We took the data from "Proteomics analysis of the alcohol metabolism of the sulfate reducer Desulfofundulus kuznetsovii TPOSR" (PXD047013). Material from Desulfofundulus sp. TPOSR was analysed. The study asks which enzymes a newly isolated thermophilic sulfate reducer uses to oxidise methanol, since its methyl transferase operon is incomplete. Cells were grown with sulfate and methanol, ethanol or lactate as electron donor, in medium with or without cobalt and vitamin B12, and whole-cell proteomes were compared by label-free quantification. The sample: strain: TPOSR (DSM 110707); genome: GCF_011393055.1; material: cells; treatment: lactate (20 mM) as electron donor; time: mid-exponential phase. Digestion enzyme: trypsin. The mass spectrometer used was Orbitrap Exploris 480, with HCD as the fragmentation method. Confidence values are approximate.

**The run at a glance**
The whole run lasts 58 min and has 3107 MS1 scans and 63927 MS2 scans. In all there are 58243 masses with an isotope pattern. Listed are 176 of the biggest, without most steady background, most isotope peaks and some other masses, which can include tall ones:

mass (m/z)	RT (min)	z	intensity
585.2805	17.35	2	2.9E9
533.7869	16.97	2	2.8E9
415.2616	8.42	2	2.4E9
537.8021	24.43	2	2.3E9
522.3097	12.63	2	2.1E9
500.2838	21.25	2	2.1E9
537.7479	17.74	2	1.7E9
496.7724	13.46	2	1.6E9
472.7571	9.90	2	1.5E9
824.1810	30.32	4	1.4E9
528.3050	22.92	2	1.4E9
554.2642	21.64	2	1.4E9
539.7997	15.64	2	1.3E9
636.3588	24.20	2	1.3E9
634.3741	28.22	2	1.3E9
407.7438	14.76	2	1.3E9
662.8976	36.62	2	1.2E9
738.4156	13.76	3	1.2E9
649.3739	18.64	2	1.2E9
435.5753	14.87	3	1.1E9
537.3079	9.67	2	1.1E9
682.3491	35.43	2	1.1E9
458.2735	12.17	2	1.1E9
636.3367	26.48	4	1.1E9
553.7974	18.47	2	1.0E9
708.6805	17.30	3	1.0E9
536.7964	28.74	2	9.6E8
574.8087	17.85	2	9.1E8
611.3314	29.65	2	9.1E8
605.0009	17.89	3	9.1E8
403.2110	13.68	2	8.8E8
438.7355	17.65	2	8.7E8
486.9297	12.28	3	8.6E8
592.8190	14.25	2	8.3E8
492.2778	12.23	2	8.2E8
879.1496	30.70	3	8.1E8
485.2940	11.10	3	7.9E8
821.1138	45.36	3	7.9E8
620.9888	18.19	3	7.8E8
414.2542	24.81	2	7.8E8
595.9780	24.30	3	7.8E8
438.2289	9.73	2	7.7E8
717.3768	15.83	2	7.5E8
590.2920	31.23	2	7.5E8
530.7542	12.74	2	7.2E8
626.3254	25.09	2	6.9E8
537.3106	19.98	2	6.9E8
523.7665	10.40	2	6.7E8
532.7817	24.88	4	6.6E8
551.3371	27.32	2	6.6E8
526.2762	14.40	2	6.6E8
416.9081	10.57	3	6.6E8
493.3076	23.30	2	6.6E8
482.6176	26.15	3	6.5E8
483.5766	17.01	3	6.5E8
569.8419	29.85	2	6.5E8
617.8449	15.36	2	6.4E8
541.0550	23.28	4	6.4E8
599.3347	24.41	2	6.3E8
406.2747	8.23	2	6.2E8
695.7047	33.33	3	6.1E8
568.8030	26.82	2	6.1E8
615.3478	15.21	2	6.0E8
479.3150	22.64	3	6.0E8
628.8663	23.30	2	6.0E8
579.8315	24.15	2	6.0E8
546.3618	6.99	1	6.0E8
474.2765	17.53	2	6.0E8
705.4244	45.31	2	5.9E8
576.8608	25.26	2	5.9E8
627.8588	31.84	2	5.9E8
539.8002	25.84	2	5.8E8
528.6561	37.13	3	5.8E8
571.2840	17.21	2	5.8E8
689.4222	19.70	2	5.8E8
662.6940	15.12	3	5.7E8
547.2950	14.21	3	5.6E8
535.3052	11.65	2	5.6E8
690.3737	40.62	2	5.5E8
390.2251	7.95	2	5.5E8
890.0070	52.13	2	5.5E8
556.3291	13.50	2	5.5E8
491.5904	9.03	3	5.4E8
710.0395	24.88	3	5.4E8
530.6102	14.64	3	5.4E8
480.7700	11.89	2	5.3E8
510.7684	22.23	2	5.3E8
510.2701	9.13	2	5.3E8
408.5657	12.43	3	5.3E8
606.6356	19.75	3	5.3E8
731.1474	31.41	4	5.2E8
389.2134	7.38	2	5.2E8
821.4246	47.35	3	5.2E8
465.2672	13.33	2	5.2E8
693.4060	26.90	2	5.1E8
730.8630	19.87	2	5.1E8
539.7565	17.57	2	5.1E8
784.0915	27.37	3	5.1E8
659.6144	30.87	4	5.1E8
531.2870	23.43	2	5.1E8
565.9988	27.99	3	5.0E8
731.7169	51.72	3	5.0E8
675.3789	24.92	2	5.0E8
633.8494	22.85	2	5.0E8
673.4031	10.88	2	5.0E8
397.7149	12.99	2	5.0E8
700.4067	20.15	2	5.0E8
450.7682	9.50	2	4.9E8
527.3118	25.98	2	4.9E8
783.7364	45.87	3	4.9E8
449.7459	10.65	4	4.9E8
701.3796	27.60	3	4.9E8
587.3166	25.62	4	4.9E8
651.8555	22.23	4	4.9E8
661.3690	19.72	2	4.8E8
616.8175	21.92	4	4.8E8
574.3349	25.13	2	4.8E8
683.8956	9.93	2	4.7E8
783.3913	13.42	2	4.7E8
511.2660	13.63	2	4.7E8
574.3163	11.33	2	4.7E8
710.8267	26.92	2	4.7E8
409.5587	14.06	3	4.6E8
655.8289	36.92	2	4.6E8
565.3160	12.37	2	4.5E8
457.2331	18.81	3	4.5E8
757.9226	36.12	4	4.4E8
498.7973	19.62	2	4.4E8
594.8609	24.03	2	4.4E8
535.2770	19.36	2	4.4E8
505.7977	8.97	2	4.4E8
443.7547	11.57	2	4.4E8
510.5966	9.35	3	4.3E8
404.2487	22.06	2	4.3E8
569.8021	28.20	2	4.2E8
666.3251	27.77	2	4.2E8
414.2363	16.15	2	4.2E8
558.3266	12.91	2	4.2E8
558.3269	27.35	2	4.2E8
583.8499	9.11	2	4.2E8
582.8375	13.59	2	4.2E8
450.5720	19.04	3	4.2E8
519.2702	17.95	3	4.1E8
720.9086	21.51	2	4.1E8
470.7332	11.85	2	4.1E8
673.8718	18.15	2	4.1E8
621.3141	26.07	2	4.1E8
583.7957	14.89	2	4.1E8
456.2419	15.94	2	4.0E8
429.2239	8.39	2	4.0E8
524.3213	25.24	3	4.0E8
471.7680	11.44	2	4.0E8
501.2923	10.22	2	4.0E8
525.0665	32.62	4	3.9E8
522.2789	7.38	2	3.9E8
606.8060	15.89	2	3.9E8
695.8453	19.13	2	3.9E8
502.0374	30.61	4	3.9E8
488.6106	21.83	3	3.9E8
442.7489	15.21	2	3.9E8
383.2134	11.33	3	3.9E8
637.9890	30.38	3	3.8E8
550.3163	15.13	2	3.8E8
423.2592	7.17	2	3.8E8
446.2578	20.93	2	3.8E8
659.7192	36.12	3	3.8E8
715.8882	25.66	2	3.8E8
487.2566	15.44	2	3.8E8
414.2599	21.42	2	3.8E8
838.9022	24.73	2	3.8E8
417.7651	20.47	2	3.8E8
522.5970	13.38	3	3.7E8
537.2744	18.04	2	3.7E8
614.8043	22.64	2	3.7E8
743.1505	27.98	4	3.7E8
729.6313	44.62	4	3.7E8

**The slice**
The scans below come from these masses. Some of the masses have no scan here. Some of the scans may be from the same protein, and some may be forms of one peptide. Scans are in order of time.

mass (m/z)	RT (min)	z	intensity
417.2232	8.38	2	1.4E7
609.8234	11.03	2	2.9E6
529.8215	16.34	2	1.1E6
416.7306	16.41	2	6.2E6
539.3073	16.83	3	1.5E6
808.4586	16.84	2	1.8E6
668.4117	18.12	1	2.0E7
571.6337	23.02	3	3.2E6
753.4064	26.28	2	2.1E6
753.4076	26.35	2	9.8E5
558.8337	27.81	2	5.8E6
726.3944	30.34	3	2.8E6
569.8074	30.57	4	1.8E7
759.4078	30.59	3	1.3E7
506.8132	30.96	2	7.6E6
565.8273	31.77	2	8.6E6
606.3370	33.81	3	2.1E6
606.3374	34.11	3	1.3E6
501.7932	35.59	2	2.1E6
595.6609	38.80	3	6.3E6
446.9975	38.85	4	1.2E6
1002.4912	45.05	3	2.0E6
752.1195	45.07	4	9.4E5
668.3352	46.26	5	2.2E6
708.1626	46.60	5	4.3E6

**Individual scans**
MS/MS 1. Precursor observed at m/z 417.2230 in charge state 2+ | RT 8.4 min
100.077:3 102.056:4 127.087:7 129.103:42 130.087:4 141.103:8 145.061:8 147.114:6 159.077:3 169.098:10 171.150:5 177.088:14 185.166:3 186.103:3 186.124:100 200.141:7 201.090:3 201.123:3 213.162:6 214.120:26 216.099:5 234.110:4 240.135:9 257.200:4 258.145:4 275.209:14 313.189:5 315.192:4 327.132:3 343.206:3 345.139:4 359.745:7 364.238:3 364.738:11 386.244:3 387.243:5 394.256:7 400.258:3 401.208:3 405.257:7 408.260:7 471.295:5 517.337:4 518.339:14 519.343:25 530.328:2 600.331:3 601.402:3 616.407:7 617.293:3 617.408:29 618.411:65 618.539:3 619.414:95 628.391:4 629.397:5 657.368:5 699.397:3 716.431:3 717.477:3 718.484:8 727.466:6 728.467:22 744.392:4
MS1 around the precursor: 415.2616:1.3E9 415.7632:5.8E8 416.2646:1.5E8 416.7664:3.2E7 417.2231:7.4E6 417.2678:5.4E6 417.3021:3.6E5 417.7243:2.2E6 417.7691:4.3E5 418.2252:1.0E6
First choice: AKSLAEGSA (confidence 90%)
From: ATP synthase subunit beta (atpD, A0A1M6HP77, Desulfofundulus thermosubterraneus)
Annotated peaks: {"102.056": "imm. E", "159.077": "y2-18", "177.088": "y2", "200.141": "b2", "216.099": "y3-18", "234.110": "y3", "345.139": "y4-18", "400.258": "b4", "471.295": "b5", "600.331": "b6", "657.368": "b7", "744.392": "b8"}

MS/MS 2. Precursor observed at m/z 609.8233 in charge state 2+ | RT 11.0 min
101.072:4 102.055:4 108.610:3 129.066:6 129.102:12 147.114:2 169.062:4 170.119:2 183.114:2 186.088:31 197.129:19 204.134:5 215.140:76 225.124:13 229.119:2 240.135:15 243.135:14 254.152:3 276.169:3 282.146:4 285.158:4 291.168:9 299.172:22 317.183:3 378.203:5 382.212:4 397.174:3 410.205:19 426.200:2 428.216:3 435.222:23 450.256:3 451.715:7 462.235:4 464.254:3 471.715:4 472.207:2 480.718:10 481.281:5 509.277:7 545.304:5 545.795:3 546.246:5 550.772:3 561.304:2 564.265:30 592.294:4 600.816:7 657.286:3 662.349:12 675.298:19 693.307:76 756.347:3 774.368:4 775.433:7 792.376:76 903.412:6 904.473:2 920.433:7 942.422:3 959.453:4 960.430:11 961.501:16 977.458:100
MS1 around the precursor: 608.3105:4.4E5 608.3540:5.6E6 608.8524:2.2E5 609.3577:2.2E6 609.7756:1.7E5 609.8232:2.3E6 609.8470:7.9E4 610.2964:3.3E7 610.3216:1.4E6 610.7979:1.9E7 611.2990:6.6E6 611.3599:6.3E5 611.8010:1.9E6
First choice: EKGEITVGETR (confidence 90%)
From: Selenocysteine-specific elongation factor (SAMN02745219_02517, A0A1M6J5V9, Desulfofundulus thermosubterraneus)
Annotated peaks: {"102.055": "a1", "240.135": "b2-18", "276.169": "y2", "426.200": "b4-18", "462.235": "y4", "545.304": "y10^2+", "561.304": "y5", "600.816": "prec-18^2+", "662.349": "y6", "775.433": "y7", "904.473": "y8", "961.501": "y9"}
Apparently also in the isolation window: EIGQVEEGSSGK (2+), giving y1 147.114, y2 204.134, b2 243.135, y3 291.168, y4 378.203, b4 428.216, y5 435.222, y6 564.265, y7 693.307, y8 792.376, y9 920.433, y10 977.458

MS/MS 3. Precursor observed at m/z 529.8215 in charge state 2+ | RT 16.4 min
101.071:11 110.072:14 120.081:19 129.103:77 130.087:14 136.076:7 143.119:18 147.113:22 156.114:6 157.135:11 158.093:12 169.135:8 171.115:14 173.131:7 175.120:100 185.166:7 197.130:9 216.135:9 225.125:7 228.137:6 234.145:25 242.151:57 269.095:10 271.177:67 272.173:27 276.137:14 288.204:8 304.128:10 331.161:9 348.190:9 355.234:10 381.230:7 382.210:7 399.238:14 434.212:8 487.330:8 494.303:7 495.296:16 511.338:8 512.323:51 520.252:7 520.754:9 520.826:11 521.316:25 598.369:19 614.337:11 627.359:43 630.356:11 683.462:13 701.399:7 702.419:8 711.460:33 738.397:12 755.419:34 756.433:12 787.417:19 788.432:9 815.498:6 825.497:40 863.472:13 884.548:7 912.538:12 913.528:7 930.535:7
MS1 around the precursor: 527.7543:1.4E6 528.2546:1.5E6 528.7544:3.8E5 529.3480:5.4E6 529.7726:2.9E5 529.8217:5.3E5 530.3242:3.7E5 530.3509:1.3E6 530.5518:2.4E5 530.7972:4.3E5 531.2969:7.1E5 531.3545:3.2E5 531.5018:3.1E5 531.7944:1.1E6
First choice: SRLLAGLNSK (confidence 99%)
From: Selenocysteine-specific elongation factor (SAMN02745219_02517, A0A1M6J5V9, Desulfofundulus thermosubterraneus)
Annotated peaks: {"129.103": "y1-18", "130.087": "y1-17", "147.113": "y1", "216.135": "y2-18", "234.145": "y2", "242.151": "internal LAG", "271.177": "b5^2+", "331.161": "y3-17", "348.190": "y3", "355.234": "internal LLAG", "598.369": "b6", "683.462": "a7", "702.419": "y7", "711.460": "b7", "815.498": "y8", "825.497": "b8", "912.538": "b9"}

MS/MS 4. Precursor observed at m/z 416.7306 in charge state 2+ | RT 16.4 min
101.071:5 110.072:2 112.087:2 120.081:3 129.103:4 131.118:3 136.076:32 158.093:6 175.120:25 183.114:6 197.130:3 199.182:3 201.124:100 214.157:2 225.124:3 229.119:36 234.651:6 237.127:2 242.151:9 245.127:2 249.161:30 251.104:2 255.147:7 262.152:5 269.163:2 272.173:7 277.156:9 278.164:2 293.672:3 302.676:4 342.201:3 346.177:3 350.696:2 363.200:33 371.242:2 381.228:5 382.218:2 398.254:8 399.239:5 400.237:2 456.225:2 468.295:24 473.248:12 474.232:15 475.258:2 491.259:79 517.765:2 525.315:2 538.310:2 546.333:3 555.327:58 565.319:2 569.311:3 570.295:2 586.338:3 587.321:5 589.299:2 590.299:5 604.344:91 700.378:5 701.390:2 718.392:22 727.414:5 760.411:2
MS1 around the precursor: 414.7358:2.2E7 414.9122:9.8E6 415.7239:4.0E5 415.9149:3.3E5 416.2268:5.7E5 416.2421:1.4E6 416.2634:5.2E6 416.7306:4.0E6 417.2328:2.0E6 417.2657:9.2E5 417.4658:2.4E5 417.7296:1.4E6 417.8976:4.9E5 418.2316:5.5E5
First choice: DLLQTSR (confidence 99%)
From: Selenocysteine-specific elongation factor (SAMN02745219_02517, A0A1M6J5V9, Desulfofundulus thermosubterraneus)
Annotated peaks: {"101.071": "imm. Q", "112.087": "imm. R-17", "158.093": "y1-17", "175.120": "y1", "201.124": "a2", "214.157": "internal LQ-28", "229.119": "b2", "237.127": "y4-18^2+", "242.151": "internal LQ", "245.127": "y2-17", "262.152": "y2", "293.672": "y5-18^2+", "302.676": "y5^2+", "342.201": "b3", "346.177": "y3-17", "363.200": "y3", "473.248": "y4-18", "474.232": "y4-17", "491.259": "y4", "586.338": "y5-18", "587.321": "y5-17", "604.344": "y5"}

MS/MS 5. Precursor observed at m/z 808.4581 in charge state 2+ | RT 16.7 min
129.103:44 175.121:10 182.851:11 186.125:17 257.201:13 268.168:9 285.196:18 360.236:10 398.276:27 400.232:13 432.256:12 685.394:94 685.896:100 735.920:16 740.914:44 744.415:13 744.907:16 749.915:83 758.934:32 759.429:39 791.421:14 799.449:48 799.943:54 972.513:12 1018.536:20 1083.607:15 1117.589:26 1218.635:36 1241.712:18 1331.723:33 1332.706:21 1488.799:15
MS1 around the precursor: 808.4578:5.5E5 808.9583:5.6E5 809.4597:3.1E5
First choice: KGVLTVAREETGKEV (confidence 99%)
From: PASTA domain-containing protein (SAMN02745219_00291, A0A1M6B343, Desulfofundulus thermosubterraneus)
Annotated peaks: {"186.125": "b2", "257.201": "a3", "268.168": "b3-17", "285.196": "b3", "398.276": "b4", "685.394": "b13^2+", "685.896": "b13^2+ isotope", "740.914": "b14-18^2+", "744.415": "y14^2+", "749.915": "b14^2+", "799.449": "prec-18^2+", "799.943": "prec-17^2+", "1018.536": "y9", "1083.607": "b10", "1117.589": "y10", "1218.635": "y11", "1331.723": "y12"}

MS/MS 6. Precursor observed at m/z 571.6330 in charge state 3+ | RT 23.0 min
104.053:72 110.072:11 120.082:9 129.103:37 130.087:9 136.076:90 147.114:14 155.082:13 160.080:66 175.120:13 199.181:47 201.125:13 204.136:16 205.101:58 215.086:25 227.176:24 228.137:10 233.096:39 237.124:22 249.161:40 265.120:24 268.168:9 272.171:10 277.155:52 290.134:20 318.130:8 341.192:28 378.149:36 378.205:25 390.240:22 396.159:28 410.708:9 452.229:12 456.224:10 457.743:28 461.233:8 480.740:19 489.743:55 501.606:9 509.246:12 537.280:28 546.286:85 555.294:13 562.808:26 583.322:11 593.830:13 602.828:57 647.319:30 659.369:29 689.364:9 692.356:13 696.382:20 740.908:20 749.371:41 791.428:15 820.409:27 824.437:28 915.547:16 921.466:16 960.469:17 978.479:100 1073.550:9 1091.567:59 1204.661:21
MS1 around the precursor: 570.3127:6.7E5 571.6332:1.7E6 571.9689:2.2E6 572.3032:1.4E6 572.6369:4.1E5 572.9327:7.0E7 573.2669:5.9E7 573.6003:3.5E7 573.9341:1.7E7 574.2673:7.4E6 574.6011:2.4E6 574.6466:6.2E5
First choice: MTYLIIGTAGHVDHGK (confidence 99%)
From: Selenocysteine-specific elongation factor (SAMN02745219_02517, A0A1M6J5V9, Desulfofundulus thermosubterraneus)
Annotated peaks: {"104.053": "imm. M", "110.072": "imm. H", "129.103": "y1-18", "130.087": "y1-17", "136.076": "imm. Y", "147.114": "y1", "199.181": "internal LI-28", "204.136": "y2", "205.101": "a2", "215.086": "b2-18", "227.176": "internal LI", "233.096": "b2", "237.124": "internal TY-28", "249.161": "internal YL-28", "265.120": "internal TY", "277.155": "internal YL", "341.192": "y3", "378.149": "b3-18", "378.205": "internal TYL", "390.240": "internal YLI", "396.159": "b3", "410.708": "y8^2+", "452.229": "y9-18^2+", "456.224": "y4", "461.233": "y9^2+", "480.740": "y10-18^2+", "489.743": "y10^2+", "509.246": "b4", "537.280": "y5-18", "546.286": "y11^2+", "555.294": "y5", "593.830": "y12-18^2+", "602.828": "y12^2+", "659.369": "y13^2+", "692.356": "y6", "740.908": "y14^2+", "749.371": "y7", "791.428": "y15^2+", "820.409": "y8", "921.466": "y9", "960.469": "y10-18", "978.479": "y10", "1073.550": "y11-18", "1091.567": "y11", "1204.661": "y12"}

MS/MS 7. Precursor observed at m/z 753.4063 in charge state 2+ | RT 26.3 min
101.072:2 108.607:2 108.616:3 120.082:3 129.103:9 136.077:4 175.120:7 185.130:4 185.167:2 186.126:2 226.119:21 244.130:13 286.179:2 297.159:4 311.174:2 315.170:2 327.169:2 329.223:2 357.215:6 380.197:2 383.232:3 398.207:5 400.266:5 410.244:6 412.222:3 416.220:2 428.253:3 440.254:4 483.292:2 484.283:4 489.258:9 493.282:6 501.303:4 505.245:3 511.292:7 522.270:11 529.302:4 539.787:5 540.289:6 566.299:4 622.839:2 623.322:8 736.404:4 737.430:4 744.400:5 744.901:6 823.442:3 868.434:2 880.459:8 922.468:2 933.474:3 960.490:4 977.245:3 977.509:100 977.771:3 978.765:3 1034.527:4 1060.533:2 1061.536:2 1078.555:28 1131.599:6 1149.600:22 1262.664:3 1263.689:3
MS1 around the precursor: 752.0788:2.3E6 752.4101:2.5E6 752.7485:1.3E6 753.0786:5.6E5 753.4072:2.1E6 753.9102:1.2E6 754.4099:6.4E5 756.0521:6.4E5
First choice: GSVLATPGSLTPSYR (confidence 99%)
From: Selenocysteine-specific elongation factor (SAMN02745219_02517, A0A1M6J5V9, Desulfofundulus thermosubterraneus)
Annotated peaks: {"136.077": "imm. Y", "175.120": "y1", "185.130": "internal LA", "226.119": "b3-18", "244.130": "b3", "286.179": "internal LAT", "327.169": "internal ATPG", "329.223": "a4", "357.215": "b4", "383.232": "internal LATP", "410.244": "b5-18", "412.222": "y7^2+", "428.253": "b5", "489.258": "y9^2+", "501.303": "a6", "505.245": "y4-17", "511.292": "b6-18", "522.270": "y4", "529.302": "b6", "539.787": "y10^2+", "540.289": "y10^2+ isotope", "566.299": "y11-18^2+", "622.839": "y12-18^2+", "623.322": "y5", "736.404": "y6", "744.400": "prec-18^2+", "744.901": "prec-17^2+", "823.442": "y7", "880.459": "y8", "960.490": "y9-17", "977.509": "y9", "1061.536": "y10-17", "1078.555": "y10", "1131.599": "y11-18", "1149.600": "y11"}

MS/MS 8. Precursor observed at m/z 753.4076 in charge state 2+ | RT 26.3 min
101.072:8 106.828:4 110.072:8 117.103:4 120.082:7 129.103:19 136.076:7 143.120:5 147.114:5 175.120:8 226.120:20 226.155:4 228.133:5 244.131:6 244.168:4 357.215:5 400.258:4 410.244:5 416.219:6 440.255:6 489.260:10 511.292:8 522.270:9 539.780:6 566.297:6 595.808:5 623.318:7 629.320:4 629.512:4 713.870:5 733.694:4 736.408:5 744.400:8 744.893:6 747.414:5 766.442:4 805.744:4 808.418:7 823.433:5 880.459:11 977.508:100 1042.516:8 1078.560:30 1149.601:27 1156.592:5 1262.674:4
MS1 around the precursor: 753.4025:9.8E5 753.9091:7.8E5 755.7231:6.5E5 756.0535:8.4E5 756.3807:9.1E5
The same precursor as scan 7 and at about the same time. The peaks in common include scan 7's y6, y7, y8, y9, y9^2+, y10, y10^2+ and y11.
First choice: GSVLATPGSLTPSYR (confidence 99%)
From: Selenocysteine-specific elongation factor (SAMN02745219_02517, A0A1M6J5V9, Desulfofundulus thermosubterraneus)
Annotated peaks: {"136.076": "imm. Y", "175.120": "y1", "226.120": "b3-18", "244.131": "b3", "357.215": "b4", "410.244": "b5-18", "489.260": "y9^2+", "511.292": "b6-18", "522.270": "y4", "539.780": "y10^2+", "566.297": "y11-18^2+", "623.318": "y5", "736.408": "y6", "744.400": "prec-18^2+", "744.893": "prec-17^2+", "823.433": "y7", "880.459": "y8", "977.508": "y9", "1078.560": "y10", "1149.601": "y11", "1262.674": "y12"}

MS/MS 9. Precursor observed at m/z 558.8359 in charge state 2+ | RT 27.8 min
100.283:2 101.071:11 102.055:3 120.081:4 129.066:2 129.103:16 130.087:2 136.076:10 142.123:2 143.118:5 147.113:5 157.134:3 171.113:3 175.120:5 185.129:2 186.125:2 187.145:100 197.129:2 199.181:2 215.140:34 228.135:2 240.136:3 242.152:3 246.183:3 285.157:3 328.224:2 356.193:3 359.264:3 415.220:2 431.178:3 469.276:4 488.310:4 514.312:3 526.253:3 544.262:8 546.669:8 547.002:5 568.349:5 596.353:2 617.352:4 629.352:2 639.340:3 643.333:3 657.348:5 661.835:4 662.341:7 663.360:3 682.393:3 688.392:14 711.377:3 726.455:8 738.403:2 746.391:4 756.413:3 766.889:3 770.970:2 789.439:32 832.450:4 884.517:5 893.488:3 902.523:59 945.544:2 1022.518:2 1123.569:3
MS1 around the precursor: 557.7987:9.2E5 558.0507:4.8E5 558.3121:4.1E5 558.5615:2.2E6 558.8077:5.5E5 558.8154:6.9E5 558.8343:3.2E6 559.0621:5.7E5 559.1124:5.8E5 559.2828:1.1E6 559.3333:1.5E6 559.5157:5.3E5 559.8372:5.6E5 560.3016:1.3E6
First choice: TILTAEELVK (confidence 90%)
From: Selenocysteine-specific elongation factor (SAMN02745219_02517, A0A1M6J5V9, Desulfofundulus thermosubterraneus)
Annotated peaks: {"102.055": "imm. E", "129.103": "y1-18", "130.087": "y1-17", "147.113": "y1", "187.145": "a2", "197.129": "b2-18", "215.140": "b2", "246.183": "y2", "328.224": "b3", "359.264": "y3", "415.220": "internal LTAE", "431.178": "internal TAEE", "488.310": "y4", "617.352": "y5", "629.352": "b6", "688.392": "y6", "789.439": "y7", "884.517": "y8-18", "902.523": "y8"}
Apparently also in the isolation window: LAGGVAVIQVGAATETEMKEKK (4+), giving b2 185.129, b3 242.152, b6 469.276, b7 568.349, y8 1022.518, y9 1123.569

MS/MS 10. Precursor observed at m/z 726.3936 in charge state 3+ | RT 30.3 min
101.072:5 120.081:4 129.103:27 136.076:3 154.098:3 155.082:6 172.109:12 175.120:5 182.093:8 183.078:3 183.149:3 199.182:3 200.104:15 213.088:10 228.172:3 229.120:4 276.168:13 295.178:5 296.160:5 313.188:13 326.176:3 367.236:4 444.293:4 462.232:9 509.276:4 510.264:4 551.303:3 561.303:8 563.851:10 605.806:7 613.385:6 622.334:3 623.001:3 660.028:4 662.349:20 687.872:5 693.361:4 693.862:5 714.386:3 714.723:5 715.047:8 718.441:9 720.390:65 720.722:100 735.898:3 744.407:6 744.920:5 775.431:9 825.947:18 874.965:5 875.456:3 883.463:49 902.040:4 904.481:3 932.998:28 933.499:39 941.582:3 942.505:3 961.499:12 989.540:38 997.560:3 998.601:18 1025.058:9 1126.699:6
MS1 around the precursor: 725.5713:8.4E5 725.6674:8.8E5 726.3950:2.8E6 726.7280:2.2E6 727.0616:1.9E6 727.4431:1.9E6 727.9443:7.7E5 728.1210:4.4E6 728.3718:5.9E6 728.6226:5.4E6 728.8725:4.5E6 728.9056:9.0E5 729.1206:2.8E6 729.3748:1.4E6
Against scan 2, this peptide measures about 958.53 Da heavier. The peaks in common include scan 2's y2, y4, y5, y6, y7, y8 and y9.
First choice: QALVDYLREKGEITVGETR (confidence 99%)
From: Selenocysteine-specific elongation factor (SAMN02745219_02517, A0A1M6J5V9, Desulfofundulus thermosubterraneus)
Annotated peaks: {"101.072": "a1", "136.076": "imm. Y", "172.109": "a2", "175.120": "y1", "182.093": "b2-18", "183.078": "b2-17", "200.104": "b2", "276.168": "y2", "295.178": "b3-18", "296.160": "b3-17", "313.188": "b3", "462.232": "y4", "509.276": "b5-18", "561.303": "y5", "622.334": "y16^3+", "660.028": "y17^3+", "662.349": "y6", "687.872": "y12^2+", "693.361": "b12-17^2+", "693.862": "b12-17^2+ isotope", "720.390": "prec-18^3+", "720.722": "prec-17^3+", "735.898": "y13-17^2+", "775.431": "y7", "825.947": "y14^2+", "883.463": "y15^2+", "904.481": "y8", "932.998": "y16^2+", "933.499": "y16^2+ isotope", "942.505": "b8-17", "961.499": "y9", "989.540": "y17^2+", "1025.058": "y18^2+"}

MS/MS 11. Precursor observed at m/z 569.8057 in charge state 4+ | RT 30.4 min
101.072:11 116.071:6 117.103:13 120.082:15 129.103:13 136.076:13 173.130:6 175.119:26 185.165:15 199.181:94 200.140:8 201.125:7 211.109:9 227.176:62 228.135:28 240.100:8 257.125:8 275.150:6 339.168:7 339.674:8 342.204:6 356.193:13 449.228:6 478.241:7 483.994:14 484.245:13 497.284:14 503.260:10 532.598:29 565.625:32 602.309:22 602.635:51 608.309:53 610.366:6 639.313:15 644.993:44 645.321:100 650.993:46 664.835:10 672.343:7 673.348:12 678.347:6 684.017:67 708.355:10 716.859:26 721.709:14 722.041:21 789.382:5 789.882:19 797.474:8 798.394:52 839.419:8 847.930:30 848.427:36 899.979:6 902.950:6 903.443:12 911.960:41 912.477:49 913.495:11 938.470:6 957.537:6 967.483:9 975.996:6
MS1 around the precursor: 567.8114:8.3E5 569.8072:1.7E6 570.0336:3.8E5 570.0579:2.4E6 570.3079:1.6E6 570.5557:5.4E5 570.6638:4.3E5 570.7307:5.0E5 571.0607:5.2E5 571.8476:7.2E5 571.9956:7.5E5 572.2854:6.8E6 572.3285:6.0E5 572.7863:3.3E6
First choice: LLVQQVYSPVRWEESMRR (confidence 99%)
From: Malonyl CoA-acyl carrier protein transacylase (SAMN02745219_01235, A0A1M6EL53, Desulfofundulus thermosubterraneus)
Annotated peaks: {"101.072": "imm. Q", "136.076": "imm. Y", "175.119": "y1", "199.181": "a2", "200.140": "internal VQ-28", "227.176": "b2", "228.135": "internal VQ", "257.125": "internal QQ", "275.150": "y4^2+", "339.674": "y5^2+", "356.193": "internal VQQ", "449.228": "y10^3+", "478.241": "y11^3+", "532.598": "y12^3+", "565.625": "y13^3+", "608.309": "y14^3+", "650.993": "y15^3+", "664.835": "y10-17^2+", "673.348": "y10^2+", "678.347": "y5", "684.017": "y16^3+", "708.355": "y11-17^2+", "716.859": "y11^2+", "721.709": "y17^3+", "722.041": "y17^3+ isotope", "789.382": "y6-18", "789.882": "y12-17^2+", "798.394": "y12^2+", "839.419": "y13-17^2+", "847.930": "y13^2+", "848.427": "y13^2+ isotope", "902.950": "y14-18^2+", "903.443": "y14-17^2+", "911.960": "y14^2+", "967.483": "y15-17^2+", "975.996": "y15^2+"}

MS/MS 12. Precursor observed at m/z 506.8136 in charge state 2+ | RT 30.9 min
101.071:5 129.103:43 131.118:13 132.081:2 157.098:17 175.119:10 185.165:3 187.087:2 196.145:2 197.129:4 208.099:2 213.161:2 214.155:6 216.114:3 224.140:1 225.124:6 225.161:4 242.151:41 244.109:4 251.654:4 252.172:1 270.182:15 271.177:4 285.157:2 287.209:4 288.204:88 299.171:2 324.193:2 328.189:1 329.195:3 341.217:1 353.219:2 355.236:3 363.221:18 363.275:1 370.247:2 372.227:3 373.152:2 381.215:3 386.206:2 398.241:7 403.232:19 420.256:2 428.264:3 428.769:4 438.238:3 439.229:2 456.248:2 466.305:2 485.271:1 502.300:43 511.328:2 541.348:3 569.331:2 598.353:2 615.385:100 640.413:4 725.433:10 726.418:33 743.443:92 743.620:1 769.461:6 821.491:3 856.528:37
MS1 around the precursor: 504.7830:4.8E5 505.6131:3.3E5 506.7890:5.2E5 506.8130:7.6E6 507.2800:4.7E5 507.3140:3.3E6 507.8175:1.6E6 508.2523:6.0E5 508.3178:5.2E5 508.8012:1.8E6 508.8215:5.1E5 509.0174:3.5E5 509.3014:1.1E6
First choice: GVIQIVDLR (confidence 99%)
From: Probable GTP-binding protein EngB (engB, A0A1M6FKR1, Desulfofundulus thermosubterraneus)
Annotated peaks: {"101.071": "imm. Q", "129.103": "a2", "157.098": "b2", "175.119": "y1", "185.165": "internal VI-28", "213.161": "internal VI", "214.155": "internal IQ-28", "242.151": "internal IQ", "251.654": "y4^2+", "252.172": "b3-18", "270.182": "b3", "271.177": "y2-17", "288.204": "y2", "328.189": "internal IVD", "341.217": "internal VIQ", "355.236": "internal IQI", "363.221": "y6-18^2+", "370.247": "a4", "372.227": "y6^2+", "381.215": "b4-17", "386.206": "y3-17", "398.241": "b4", "403.232": "y3", "420.256": "y7-17^2+", "428.769": "y7^2+", "456.248": "internal QIVD", "485.271": "y4-17", "502.300": "y4", "511.328": "b5", "598.353": "y5-17", "615.385": "y5", "726.418": "y6-17", "743.443": "y6", "856.528": "y7"}

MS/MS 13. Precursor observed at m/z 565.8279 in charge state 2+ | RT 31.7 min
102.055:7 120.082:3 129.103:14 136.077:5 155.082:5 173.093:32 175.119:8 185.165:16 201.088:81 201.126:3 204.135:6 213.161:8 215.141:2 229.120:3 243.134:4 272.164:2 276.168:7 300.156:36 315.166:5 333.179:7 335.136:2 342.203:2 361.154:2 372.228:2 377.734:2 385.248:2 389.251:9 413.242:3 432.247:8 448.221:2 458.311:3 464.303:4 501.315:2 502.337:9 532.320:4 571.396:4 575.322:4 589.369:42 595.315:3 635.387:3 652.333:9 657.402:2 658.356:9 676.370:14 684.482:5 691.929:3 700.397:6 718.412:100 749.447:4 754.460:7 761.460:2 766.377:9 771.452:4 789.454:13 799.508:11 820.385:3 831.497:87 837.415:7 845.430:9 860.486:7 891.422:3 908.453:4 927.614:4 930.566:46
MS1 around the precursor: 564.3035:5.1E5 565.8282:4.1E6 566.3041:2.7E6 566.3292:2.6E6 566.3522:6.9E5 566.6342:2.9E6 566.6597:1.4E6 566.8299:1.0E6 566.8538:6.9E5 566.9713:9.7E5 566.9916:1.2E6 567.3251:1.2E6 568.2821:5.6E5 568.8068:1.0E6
First choice: AEVIESLLTR (confidence 99%)
From: Selenocysteine-specific elongation factor (SAMN02745219_02517, A0A1M6J5V9, Desulfofundulus thermosubterraneus)
Annotated peaks: {"102.055": "imm. E", "173.093": "a2", "175.119": "y1", "185.165": "internal VI-28", "201.088": "b2", "201.126": "internal SL", "213.161": "internal VI", "215.141": "internal LT", "229.120": "internal EV", "243.134": "internal IE", "272.164": "a3", "276.168": "y2", "300.156": "b3", "342.203": "internal EVI", "372.228": "y3-17", "385.248": "a4", "389.251": "y3", "413.242": "b4", "502.337": "y4", "589.369": "y5", "700.397": "y6-18", "718.412": "y6", "831.497": "y7", "930.566": "y8"}
Apparently also in the isolation window: KGFLETLAANGYVEGK (3+), giving y2 204.135, y3 333.179, y4 432.247, b5 575.322, y5 595.315, y6 652.333, b6 676.370, y7 766.377, b7 789.454, y8 837.415, b8 860.486, y9 908.453

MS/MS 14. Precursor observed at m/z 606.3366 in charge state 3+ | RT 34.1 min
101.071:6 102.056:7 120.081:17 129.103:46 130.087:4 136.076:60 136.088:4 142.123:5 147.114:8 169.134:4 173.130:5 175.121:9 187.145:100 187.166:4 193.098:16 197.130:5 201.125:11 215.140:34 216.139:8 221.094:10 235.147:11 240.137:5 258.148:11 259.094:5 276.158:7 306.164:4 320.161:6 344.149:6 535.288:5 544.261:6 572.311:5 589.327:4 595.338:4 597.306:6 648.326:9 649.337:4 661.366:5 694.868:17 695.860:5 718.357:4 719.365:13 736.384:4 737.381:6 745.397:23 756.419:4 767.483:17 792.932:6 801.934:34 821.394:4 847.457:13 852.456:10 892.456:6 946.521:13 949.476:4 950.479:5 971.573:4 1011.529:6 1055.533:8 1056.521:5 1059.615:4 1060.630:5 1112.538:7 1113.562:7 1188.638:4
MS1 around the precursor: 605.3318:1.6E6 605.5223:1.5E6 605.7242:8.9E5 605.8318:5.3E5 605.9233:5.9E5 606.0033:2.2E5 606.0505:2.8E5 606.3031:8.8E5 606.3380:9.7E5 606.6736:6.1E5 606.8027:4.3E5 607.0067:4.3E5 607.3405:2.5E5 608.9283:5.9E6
Compared with scan 9, this peptide measures about 700.33 Da heavier. Shared peaks include scan 9's b2 and y1. Moved by the same mass: that scan's y2 to 946.521 (y9 here), y3 to 1059.615 (y10 here), y4 to 1188.638 (y11 here).
First choice: TILTAEELVKASGLDEK (confidence 99%)
From: Selenocysteine-specific elongation factor (SAMN02745219_02517, A0A1M6J5V9, Desulfofundulus thermosubterraneus)
Annotated peaks: {"102.056": "imm. E", "129.103": "y1-18", "130.087": "y1-17", "147.114": "y1", "187.145": "a2", "197.130": "b2-18", "215.140": "b2", "258.148": "y2-18", "259.094": "internal EE", "276.158": "y2", "544.261": "y5-17", "648.326": "y6", "694.868": "y13^2+", "719.365": "y7", "736.384": "y14-18^2+", "745.397": "y14^2+", "792.932": "y15-18^2+", "801.934": "y15^2+", "847.457": "y8", "946.521": "y9", "1059.615": "y10", "1188.638": "y11"}

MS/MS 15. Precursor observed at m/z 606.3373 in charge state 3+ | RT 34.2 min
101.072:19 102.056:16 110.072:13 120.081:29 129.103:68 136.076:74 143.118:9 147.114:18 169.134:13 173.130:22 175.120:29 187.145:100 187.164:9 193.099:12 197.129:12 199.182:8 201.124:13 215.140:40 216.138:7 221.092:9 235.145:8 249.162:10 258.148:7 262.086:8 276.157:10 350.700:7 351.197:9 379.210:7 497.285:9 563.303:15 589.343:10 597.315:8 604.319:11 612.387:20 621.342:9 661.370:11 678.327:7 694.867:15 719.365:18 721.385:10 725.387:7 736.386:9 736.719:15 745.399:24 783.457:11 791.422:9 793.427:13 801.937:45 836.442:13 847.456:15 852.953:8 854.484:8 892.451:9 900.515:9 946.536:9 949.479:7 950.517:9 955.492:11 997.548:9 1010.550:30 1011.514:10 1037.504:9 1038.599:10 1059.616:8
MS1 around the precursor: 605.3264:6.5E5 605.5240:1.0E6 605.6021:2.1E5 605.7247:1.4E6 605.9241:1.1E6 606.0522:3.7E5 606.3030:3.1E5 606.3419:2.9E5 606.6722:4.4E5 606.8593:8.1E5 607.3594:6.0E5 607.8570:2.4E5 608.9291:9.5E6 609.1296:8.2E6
The same precursor as scan 14 and at about the same time. Recurring here: scan 14's y2, y7, y8, y9, y10, y13^2+, y14^2+ and y15^2+.
First choice: TILTAEELVKASGLDEK (confidence 99%)
From: Selenocysteine-specific elongation factor (SAMN02745219_02517, A0A1M6J5V9, Desulfofundulus thermosubterraneus)
Annotated peaks: {"102.056": "imm. E", "129.103": "y1-18", "147.114": "y1", "187.145": "a2", "197.129": "b2-18", "215.140": "b2", "258.148": "y2-18", "276.157": "y2", "694.867": "y13^2+", "719.365": "y7", "736.386": "y14-18^2+", "745.399": "y14^2+", "793.427": "y15-17^2+", "801.937": "y15^2+", "847.456": "y8", "946.536": "y9", "1059.616": "y10"}

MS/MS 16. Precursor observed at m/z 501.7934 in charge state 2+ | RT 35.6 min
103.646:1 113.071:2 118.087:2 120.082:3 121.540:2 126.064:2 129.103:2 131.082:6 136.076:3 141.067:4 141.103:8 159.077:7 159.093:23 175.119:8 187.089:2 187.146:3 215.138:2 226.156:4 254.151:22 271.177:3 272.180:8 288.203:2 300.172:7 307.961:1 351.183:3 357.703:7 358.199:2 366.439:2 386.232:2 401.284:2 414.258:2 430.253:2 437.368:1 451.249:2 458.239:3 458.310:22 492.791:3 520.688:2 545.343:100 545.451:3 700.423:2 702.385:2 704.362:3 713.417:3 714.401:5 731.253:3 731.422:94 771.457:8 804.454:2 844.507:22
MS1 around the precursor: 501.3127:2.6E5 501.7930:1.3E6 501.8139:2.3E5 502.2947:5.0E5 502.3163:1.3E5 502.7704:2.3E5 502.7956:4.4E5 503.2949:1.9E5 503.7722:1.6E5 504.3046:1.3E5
First choice: GTLWSGILR (confidence 99%)
From: Selenocysteine-specific elongation factor (SAMN02745219_02517, A0A1M6J5V9, Desulfofundulus thermosubterraneus)
Annotated peaks: {"131.082": "a2", "141.067": "b2-18", "159.077": "b2", "159.093": "imm. W", "175.119": "y1", "187.146": "internal TL-28", "215.138": "internal TL", "254.151": "b3-18", "271.177": "y2-17", "288.203": "y2", "300.172": "internal LW", "357.703": "y6-17^2+", "458.239": "b4", "458.310": "y4", "492.791": "prec-18^2+", "545.343": "y5", "713.417": "y6-18", "714.401": "y6-17", "731.422": "y6", "844.507": "y7"}

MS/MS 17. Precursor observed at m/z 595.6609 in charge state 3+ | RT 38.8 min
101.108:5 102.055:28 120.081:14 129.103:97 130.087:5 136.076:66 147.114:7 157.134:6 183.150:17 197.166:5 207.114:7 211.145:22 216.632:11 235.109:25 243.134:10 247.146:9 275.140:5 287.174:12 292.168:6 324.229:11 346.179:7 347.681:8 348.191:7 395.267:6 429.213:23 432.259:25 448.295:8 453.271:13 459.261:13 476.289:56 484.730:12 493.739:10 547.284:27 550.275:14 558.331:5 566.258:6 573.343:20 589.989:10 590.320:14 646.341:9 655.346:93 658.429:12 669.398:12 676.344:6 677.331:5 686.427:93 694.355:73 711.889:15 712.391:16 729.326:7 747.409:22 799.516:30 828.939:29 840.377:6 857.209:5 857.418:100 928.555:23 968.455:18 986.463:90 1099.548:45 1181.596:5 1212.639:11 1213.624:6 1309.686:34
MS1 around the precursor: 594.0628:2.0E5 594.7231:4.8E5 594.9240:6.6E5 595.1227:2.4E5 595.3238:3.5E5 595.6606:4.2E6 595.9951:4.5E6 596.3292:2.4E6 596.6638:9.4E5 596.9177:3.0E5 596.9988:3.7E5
First choice: KYALPLLEYFDREK (confidence 99%)
From: Selenocysteine-specific elongation factor (SAMN02745219_02517, A0A1M6J5V9, Desulfofundulus thermosubterraneus)
Annotated peaks: {"101.108": "a1", "102.055": "imm. E", "120.081": "imm. F", "129.103": "y1-18", "130.087": "y1-17", "136.076": "imm. Y", "147.114": "y1", "183.150": "internal LP-28", "207.114": "internal YA-28", "211.145": "internal LP", "216.632": "y3^2+", "235.109": "internal YA", "243.134": "internal LE", "275.140": "b2-17", "287.174": "b5^2+", "292.168": "b2", "324.229": "internal LPL", "346.179": "b3-17", "347.681": "y5^2+", "348.191": "internal YAL", "395.267": "internal ALPL", "429.213": "y6^2+", "432.259": "y3", "448.295": "a4", "453.271": "internal PLLE", "459.261": "b4-17", "476.289": "b4", "484.730": "y7-18^2+", "493.739": "y7^2+", "547.284": "y4", "550.275": "y8^2+", "573.343": "b5", "589.989": "prec-17^3+", "590.320": "prec-17^3+ isotope", "646.341": "y10-18^2+", "655.346": "y10^2+", "658.429": "a6", "669.398": "b6-17", "676.344": "y5-18", "677.331": "y5-17", "686.427": "b6", "694.355": "y5", "711.889": "y11^2+", "712.391": "y11^2+ isotope", "747.409": "y12^2+", "799.516": "b7", "828.939": "y13^2+", "857.418": "y6", "928.555": "b8", "968.455": "y7-18", "986.463": "y7", "1099.548": "y8", "1212.639": "y9", "1309.686": "y10"}

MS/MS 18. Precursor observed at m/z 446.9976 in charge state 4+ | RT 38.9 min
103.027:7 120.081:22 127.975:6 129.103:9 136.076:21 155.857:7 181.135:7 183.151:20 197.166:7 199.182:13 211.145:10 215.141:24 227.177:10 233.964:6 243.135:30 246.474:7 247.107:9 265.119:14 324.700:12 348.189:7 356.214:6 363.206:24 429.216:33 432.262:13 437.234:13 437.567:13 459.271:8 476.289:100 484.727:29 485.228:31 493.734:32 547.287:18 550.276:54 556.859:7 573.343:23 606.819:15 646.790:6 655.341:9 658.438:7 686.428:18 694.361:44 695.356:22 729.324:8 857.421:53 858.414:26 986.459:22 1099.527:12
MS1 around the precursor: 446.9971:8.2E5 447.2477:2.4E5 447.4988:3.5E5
Same neutral mass as scan 17, at another charge and at about the same time. Recurring here: that scan's y5, y6, y6^2+, y7, y7^2+, y8, y8^2+ and y10^2+.
First choice: KYALPLLEYFDREK (confidence 99%)
From: Selenocysteine-specific elongation factor (SAMN02745219_02517, A0A1M6J5V9, Desulfofundulus thermosubterraneus)
Annotated peaks: {"120.081": "imm. F", "129.103": "y1-18", "136.076": "imm. Y", "183.151": "internal LP-28", "199.182": "internal LL-28", "211.145": "internal LP", "215.141": "internal LE-28", "227.177": "internal LL", "243.135": "internal LE", "363.206": "b3", "429.216": "y6^2+", "432.262": "y3", "437.234": "y10^3+", "437.567": "y10^3+ isotope", "459.271": "b4-17", "476.289": "b4", "484.727": "y7-18^2+", "485.228": "y7-17^2+", "493.734": "y7^2+", "547.287": "y4", "550.276": "y8^2+", "573.343": "b5", "606.819": "y9^2+", "655.341": "y10^2+", "658.438": "a6", "686.428": "b6", "694.361": "y5", "857.421": "y6", "986.459": "y7", "1099.527": "y8"}

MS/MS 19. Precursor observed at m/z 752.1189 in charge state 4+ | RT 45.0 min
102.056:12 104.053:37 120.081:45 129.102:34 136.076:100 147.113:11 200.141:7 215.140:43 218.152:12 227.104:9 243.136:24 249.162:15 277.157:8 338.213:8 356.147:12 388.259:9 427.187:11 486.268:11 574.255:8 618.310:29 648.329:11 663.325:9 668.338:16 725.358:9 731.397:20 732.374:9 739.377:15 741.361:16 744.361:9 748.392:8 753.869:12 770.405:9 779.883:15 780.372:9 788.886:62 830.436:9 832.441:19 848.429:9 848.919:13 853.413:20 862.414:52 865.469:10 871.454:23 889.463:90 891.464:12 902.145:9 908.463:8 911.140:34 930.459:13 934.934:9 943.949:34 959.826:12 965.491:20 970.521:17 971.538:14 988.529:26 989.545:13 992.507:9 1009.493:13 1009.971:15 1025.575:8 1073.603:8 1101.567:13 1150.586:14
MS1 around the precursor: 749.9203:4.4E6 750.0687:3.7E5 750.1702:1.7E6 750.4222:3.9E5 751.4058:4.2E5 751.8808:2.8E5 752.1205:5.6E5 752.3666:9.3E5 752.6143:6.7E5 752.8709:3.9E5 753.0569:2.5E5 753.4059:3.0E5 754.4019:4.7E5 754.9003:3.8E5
First choice: EILEGKHDDLPEEAFYMVGTIDDAVAK (confidence 99%)
From: ATP synthase subunit beta (atpD, A0A1M6HP77, Desulfofundulus thermosubterraneus)
Annotated peaks: {"102.056": "a1", "104.053": "imm. M", "120.081": "imm. F", "129.102": "y1-18", "136.076": "imm. Y", "147.113": "y1", "200.141": "y2-18", "215.140": "a2", "218.152": "y2", "227.104": "internal PE", "243.136": "b2", "338.213": "b3-18", "356.147": "internal PEE", "388.259": "y4", "427.187": "internal PEEA", "574.255": "internal PEEAF", "618.310": "y6", "731.397": "y7", "744.361": "b13-18^2+", "779.883": "b14-18^2+", "780.372": "b14-17^2+", "788.886": "b14^2+", "832.441": "y8", "853.413": "b15-18^2+", "862.414": "b15^2+", "871.454": "y9-18", "889.463": "y9", "934.934": "b16-18^2+", "943.949": "b16^2+", "970.521": "y10-18", "988.529": "y10", "1101.567": "y11-18", "1150.586": "b10"}

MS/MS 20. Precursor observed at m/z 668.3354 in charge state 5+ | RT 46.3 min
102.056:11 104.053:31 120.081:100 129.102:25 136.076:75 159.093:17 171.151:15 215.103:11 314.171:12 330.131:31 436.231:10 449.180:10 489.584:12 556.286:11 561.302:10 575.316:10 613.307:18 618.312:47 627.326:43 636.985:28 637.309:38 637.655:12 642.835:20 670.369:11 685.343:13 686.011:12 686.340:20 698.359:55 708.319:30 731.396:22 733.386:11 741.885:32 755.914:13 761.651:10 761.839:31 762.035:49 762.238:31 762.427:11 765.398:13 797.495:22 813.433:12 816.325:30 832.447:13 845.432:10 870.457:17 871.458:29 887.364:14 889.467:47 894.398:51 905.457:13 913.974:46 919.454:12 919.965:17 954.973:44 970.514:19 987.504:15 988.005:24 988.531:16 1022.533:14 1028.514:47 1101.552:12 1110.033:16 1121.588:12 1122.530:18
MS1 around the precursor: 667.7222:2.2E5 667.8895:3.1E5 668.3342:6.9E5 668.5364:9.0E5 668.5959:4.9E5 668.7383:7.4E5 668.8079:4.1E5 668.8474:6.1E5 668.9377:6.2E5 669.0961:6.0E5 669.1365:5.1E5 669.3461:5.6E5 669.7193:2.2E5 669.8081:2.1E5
Compared with scan 19, the neutral mass is about 332.19 Da heavier. Recurring here: scan 19's y6, y7, y8, y9 and y10. Shifted by that mass, divided by the ion's charge: that scan's b2 to 575.316 (b5 here), b14^2+ to 954.973 (b17^2+ here), b15^2+ to 1028.514 (b18^2+ here), b16^2+ to 1110.033 (b19^2+ here).
First choice: GFKEILEGKHDDLPEEAFYMVGTIDDAVAK (confidence 90%)
From: ATP synthase subunit beta (atpD, A0A1M6HP77, Desulfofundulus thermosubterraneus)
Annotated peaks: {"102.056": "imm. E", "104.053": "imm. M", "120.081": "imm. F", "129.102": "y1-18", "136.076": "imm. Y", "330.131": "internal EEA", "436.231": "y9-18^2+", "575.316": "b5", "613.307": "b16^3+", "618.312": "y6", "636.985": "b17^3+", "685.343": "b12^2+", "686.011": "b18^3+", "686.340": "b18^3+ isotope", "731.396": "y7", "741.885": "b13^2+", "832.447": "y8", "871.458": "y9-18", "889.467": "y9", "919.454": "b16^2+", "954.973": "b17^2+", "988.531": "y10", "1028.514": "b18^2+", "1110.033": "b19^2+"}

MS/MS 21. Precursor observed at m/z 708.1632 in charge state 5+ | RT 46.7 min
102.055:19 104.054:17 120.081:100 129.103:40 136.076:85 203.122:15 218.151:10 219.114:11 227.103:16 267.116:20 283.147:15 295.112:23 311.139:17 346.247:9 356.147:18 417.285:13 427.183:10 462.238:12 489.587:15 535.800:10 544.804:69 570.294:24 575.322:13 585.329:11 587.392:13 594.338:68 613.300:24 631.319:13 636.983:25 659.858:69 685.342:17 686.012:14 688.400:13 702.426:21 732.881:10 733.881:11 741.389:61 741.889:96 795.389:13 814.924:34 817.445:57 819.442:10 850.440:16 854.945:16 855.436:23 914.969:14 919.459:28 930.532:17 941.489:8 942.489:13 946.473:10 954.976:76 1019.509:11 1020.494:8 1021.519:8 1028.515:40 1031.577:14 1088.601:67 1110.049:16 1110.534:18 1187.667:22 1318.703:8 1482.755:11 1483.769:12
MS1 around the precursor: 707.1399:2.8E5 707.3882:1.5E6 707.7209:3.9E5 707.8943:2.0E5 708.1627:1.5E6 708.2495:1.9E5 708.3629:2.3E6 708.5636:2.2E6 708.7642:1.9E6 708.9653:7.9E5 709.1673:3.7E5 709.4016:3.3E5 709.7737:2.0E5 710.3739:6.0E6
Against scan 20, the neutral mass is about 199.14 Da heavier. The peaks in common include scan 20's b13^2+, b16^2+, b16^3+, b17^2+, b17^3+, b18^2+, b18^3+ and b19^2+. Moved by the same mass: that scan's y7 to 930.532 (y9 here), y8 to 1031.577 (y10 here), y9 to 1088.601 (y11 here), y10 to 1187.667 (y12 here).
First choice: GFKEILEGKHDDLPEEAFYMVGTIDDAVAKAK (confidence 99%)
From: ATP synthase subunit beta (atpD, A0A1M6HP77, Desulfofundulus thermosubterraneus)
Annotated peaks: {"102.055": "imm. E", "104.054": "imm. M", "120.081": "imm. F", "129.103": "y1-18", "136.076": "imm. Y", "218.151": "y2", "219.114": "internal AF", "227.103": "internal PE", "267.116": "internal YM-28", "283.147": "internal FY-28", "295.112": "internal YM", "311.139": "internal FY", "346.247": "y3", "356.147": "internal PEE", "417.285": "y4", "427.183": "internal PEEA", "462.238": "b4", "535.800": "y11-18^2+", "544.804": "y11^2+", "570.294": "b15^3+", "575.322": "b5", "585.329": "y12-18^2+", "587.392": "y6", "594.338": "y12^2+", "613.300": "b16^3+", "636.983": "b17^3+", "659.858": "y13^2+", "685.342": "b12^2+", "686.012": "b18^3+", "688.400": "b6", "702.426": "y7", "732.881": "b13-18^2+", "741.389": "y14^2+", "741.889": "b13^2+", "814.924": "y15^2+", "817.445": "b7", "850.440": "y16^2+", "854.945": "b15^2+", "914.969": "y17^2+", "919.459": "b16^2+", "930.532": "y9", "946.473": "b17-17^2+", "954.976": "b17^2+", "1019.509": "b18-18^2+", "1028.515": "b18^2+", "1031.577": "y10", "1088.601": "y11", "1110.049": "b19^2+", "1187.667": "y12", "1318.703": "y13", "1482.755": "b13", "1483.769": "b13 isotope"}

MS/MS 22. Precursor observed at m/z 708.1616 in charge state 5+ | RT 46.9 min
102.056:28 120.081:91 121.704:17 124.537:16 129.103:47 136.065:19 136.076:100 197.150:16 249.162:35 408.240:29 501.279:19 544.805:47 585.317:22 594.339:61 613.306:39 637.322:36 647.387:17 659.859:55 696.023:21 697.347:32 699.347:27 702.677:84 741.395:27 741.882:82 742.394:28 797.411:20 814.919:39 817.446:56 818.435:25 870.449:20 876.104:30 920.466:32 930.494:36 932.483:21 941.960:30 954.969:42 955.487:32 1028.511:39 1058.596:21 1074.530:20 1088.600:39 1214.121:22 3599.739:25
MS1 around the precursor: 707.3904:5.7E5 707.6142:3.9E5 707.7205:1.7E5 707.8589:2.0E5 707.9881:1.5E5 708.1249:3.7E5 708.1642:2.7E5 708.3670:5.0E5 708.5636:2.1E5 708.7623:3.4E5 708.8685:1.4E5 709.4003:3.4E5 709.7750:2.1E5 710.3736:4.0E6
Same precursor as scan 21 and at about the same time. Recurring here: scan 21's b17^2+, b18^2+, y11, y11^2+, y12^2+, y13^2+, y14^2+ and y15^2+.
First choice: GFKEILEGKHDDLPEEAFYMVGTIDDAVAKAK (confidence 90%)
From: ATP synthase subunit beta (atpD, A0A1M6HP77, Desulfofundulus thermosubterraneus)
Annotated peaks: {"102.056": "imm. E", "120.081": "imm. F", "129.103": "y1-18", "136.076": "imm. Y", "544.805": "y11^2+", "594.339": "y12^2+", "613.306": "b16^3+", "659.859": "y13^2+", "741.395": "y14^2+", "741.882": "b13^2+", "814.919": "y15^2+", "817.446": "b7", "954.969": "b17^2+", "1028.511": "b18^2+", "1088.600": "y11"}

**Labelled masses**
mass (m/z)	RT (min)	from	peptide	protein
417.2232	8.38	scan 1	AKSLAEGSA	atpD
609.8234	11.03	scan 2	EKGEITVGETR	Selenocysteine-specific elongation factor (A0A1M6J5V9)
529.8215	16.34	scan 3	SRLLAGLNSK	Selenocysteine-specific elongation factor (A0A1M6J5V9)
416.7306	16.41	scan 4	DLLQTSR	Selenocysteine-specific elongation factor (A0A1M6J5V9)
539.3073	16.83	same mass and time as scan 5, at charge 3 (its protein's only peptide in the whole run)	KGVLTVAREETGKEV	PASTA domain-containing protein (A0A1M6B343) (rests on one peptide)
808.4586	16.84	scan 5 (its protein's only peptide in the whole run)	KGVLTVAREETGKEV	PASTA domain-containing protein (A0A1M6B343) (rests on one peptide)
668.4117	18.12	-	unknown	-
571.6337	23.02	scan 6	MTYLIIGTAGHVDHGK	Selenocysteine-specific elongation factor (A0A1M6J5V9)
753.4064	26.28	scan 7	GSVLATPGSLTPSYR	Selenocysteine-specific elongation factor (A0A1M6J5V9)
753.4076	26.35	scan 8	GSVLATPGSLTPSYR	Selenocysteine-specific elongation factor (A0A1M6J5V9)
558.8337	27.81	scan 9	TILTAEELVK	Selenocysteine-specific elongation factor (A0A1M6J5V9)
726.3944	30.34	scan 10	QALVDYLREKGEITVGETR	Selenocysteine-specific elongation factor (A0A1M6J5V9)
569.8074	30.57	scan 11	LLVQQVYSPVRWEESMRR	Malonyl CoA-acyl carrier protein transacylase (A0A1M6EL53)
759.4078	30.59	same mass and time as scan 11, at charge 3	LLVQQVYSPVRWEESMRR	Malonyl CoA-acyl carrier protein transacylase (A0A1M6EL53)
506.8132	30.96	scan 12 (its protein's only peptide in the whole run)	GVIQIVDLR	engB (rests on one peptide)
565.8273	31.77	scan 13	AEVIESLLTR	Selenocysteine-specific elongation factor (A0A1M6J5V9)
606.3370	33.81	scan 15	TILTAEELVKASGLDEK	Selenocysteine-specific elongation factor (A0A1M6J5V9)
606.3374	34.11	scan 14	TILTAEELVKASGLDEK	Selenocysteine-specific elongation factor (A0A1M6J5V9)
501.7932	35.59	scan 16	GTLWSGILR	Selenocysteine-specific elongation factor (A0A1M6J5V9)
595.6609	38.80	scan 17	KYALPLLEYFDREK	Selenocysteine-specific elongation factor (A0A1M6J5V9)
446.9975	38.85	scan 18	KYALPLLEYFDREK	Selenocysteine-specific elongation factor (A0A1M6J5V9)
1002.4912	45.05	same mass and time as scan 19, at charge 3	EILEGKHDDLPEEAFYMVGTIDDAVAK	atpD
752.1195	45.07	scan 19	EILEGKHDDLPEEAFYMVGTIDDAVAK	atpD
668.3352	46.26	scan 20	GFKEILEGKHDDLPEEAFYMVGTIDDAVAK	atpD
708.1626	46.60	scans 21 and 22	GFKEILEGKHDDLPEEAFYMVGTIDDAVAKAK	atpD

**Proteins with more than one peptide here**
- Scans 1, 19, 20, 21 and 22: 4 peptides of ATP synthase subunit beta (atpD, A0A1M6HP77, Desulfofundulus thermosubterraneus). These scans cover residues 429-467 of its 467 residues.
- Scans 2, 3, 4, 6, 7, 8, 9, 10, 13, 14, 15, 16, 17 and 18: 11 peptides of Selenocysteine-specific elongation factor (SAMN02745219_02517, A0A1M6J5V9, Desulfofundulus thermosubterraneus). These scans cover residues 1-16, 199-207, 257-271, 365-374, 392-408, 471-480 and 582-621 of its 642 residues.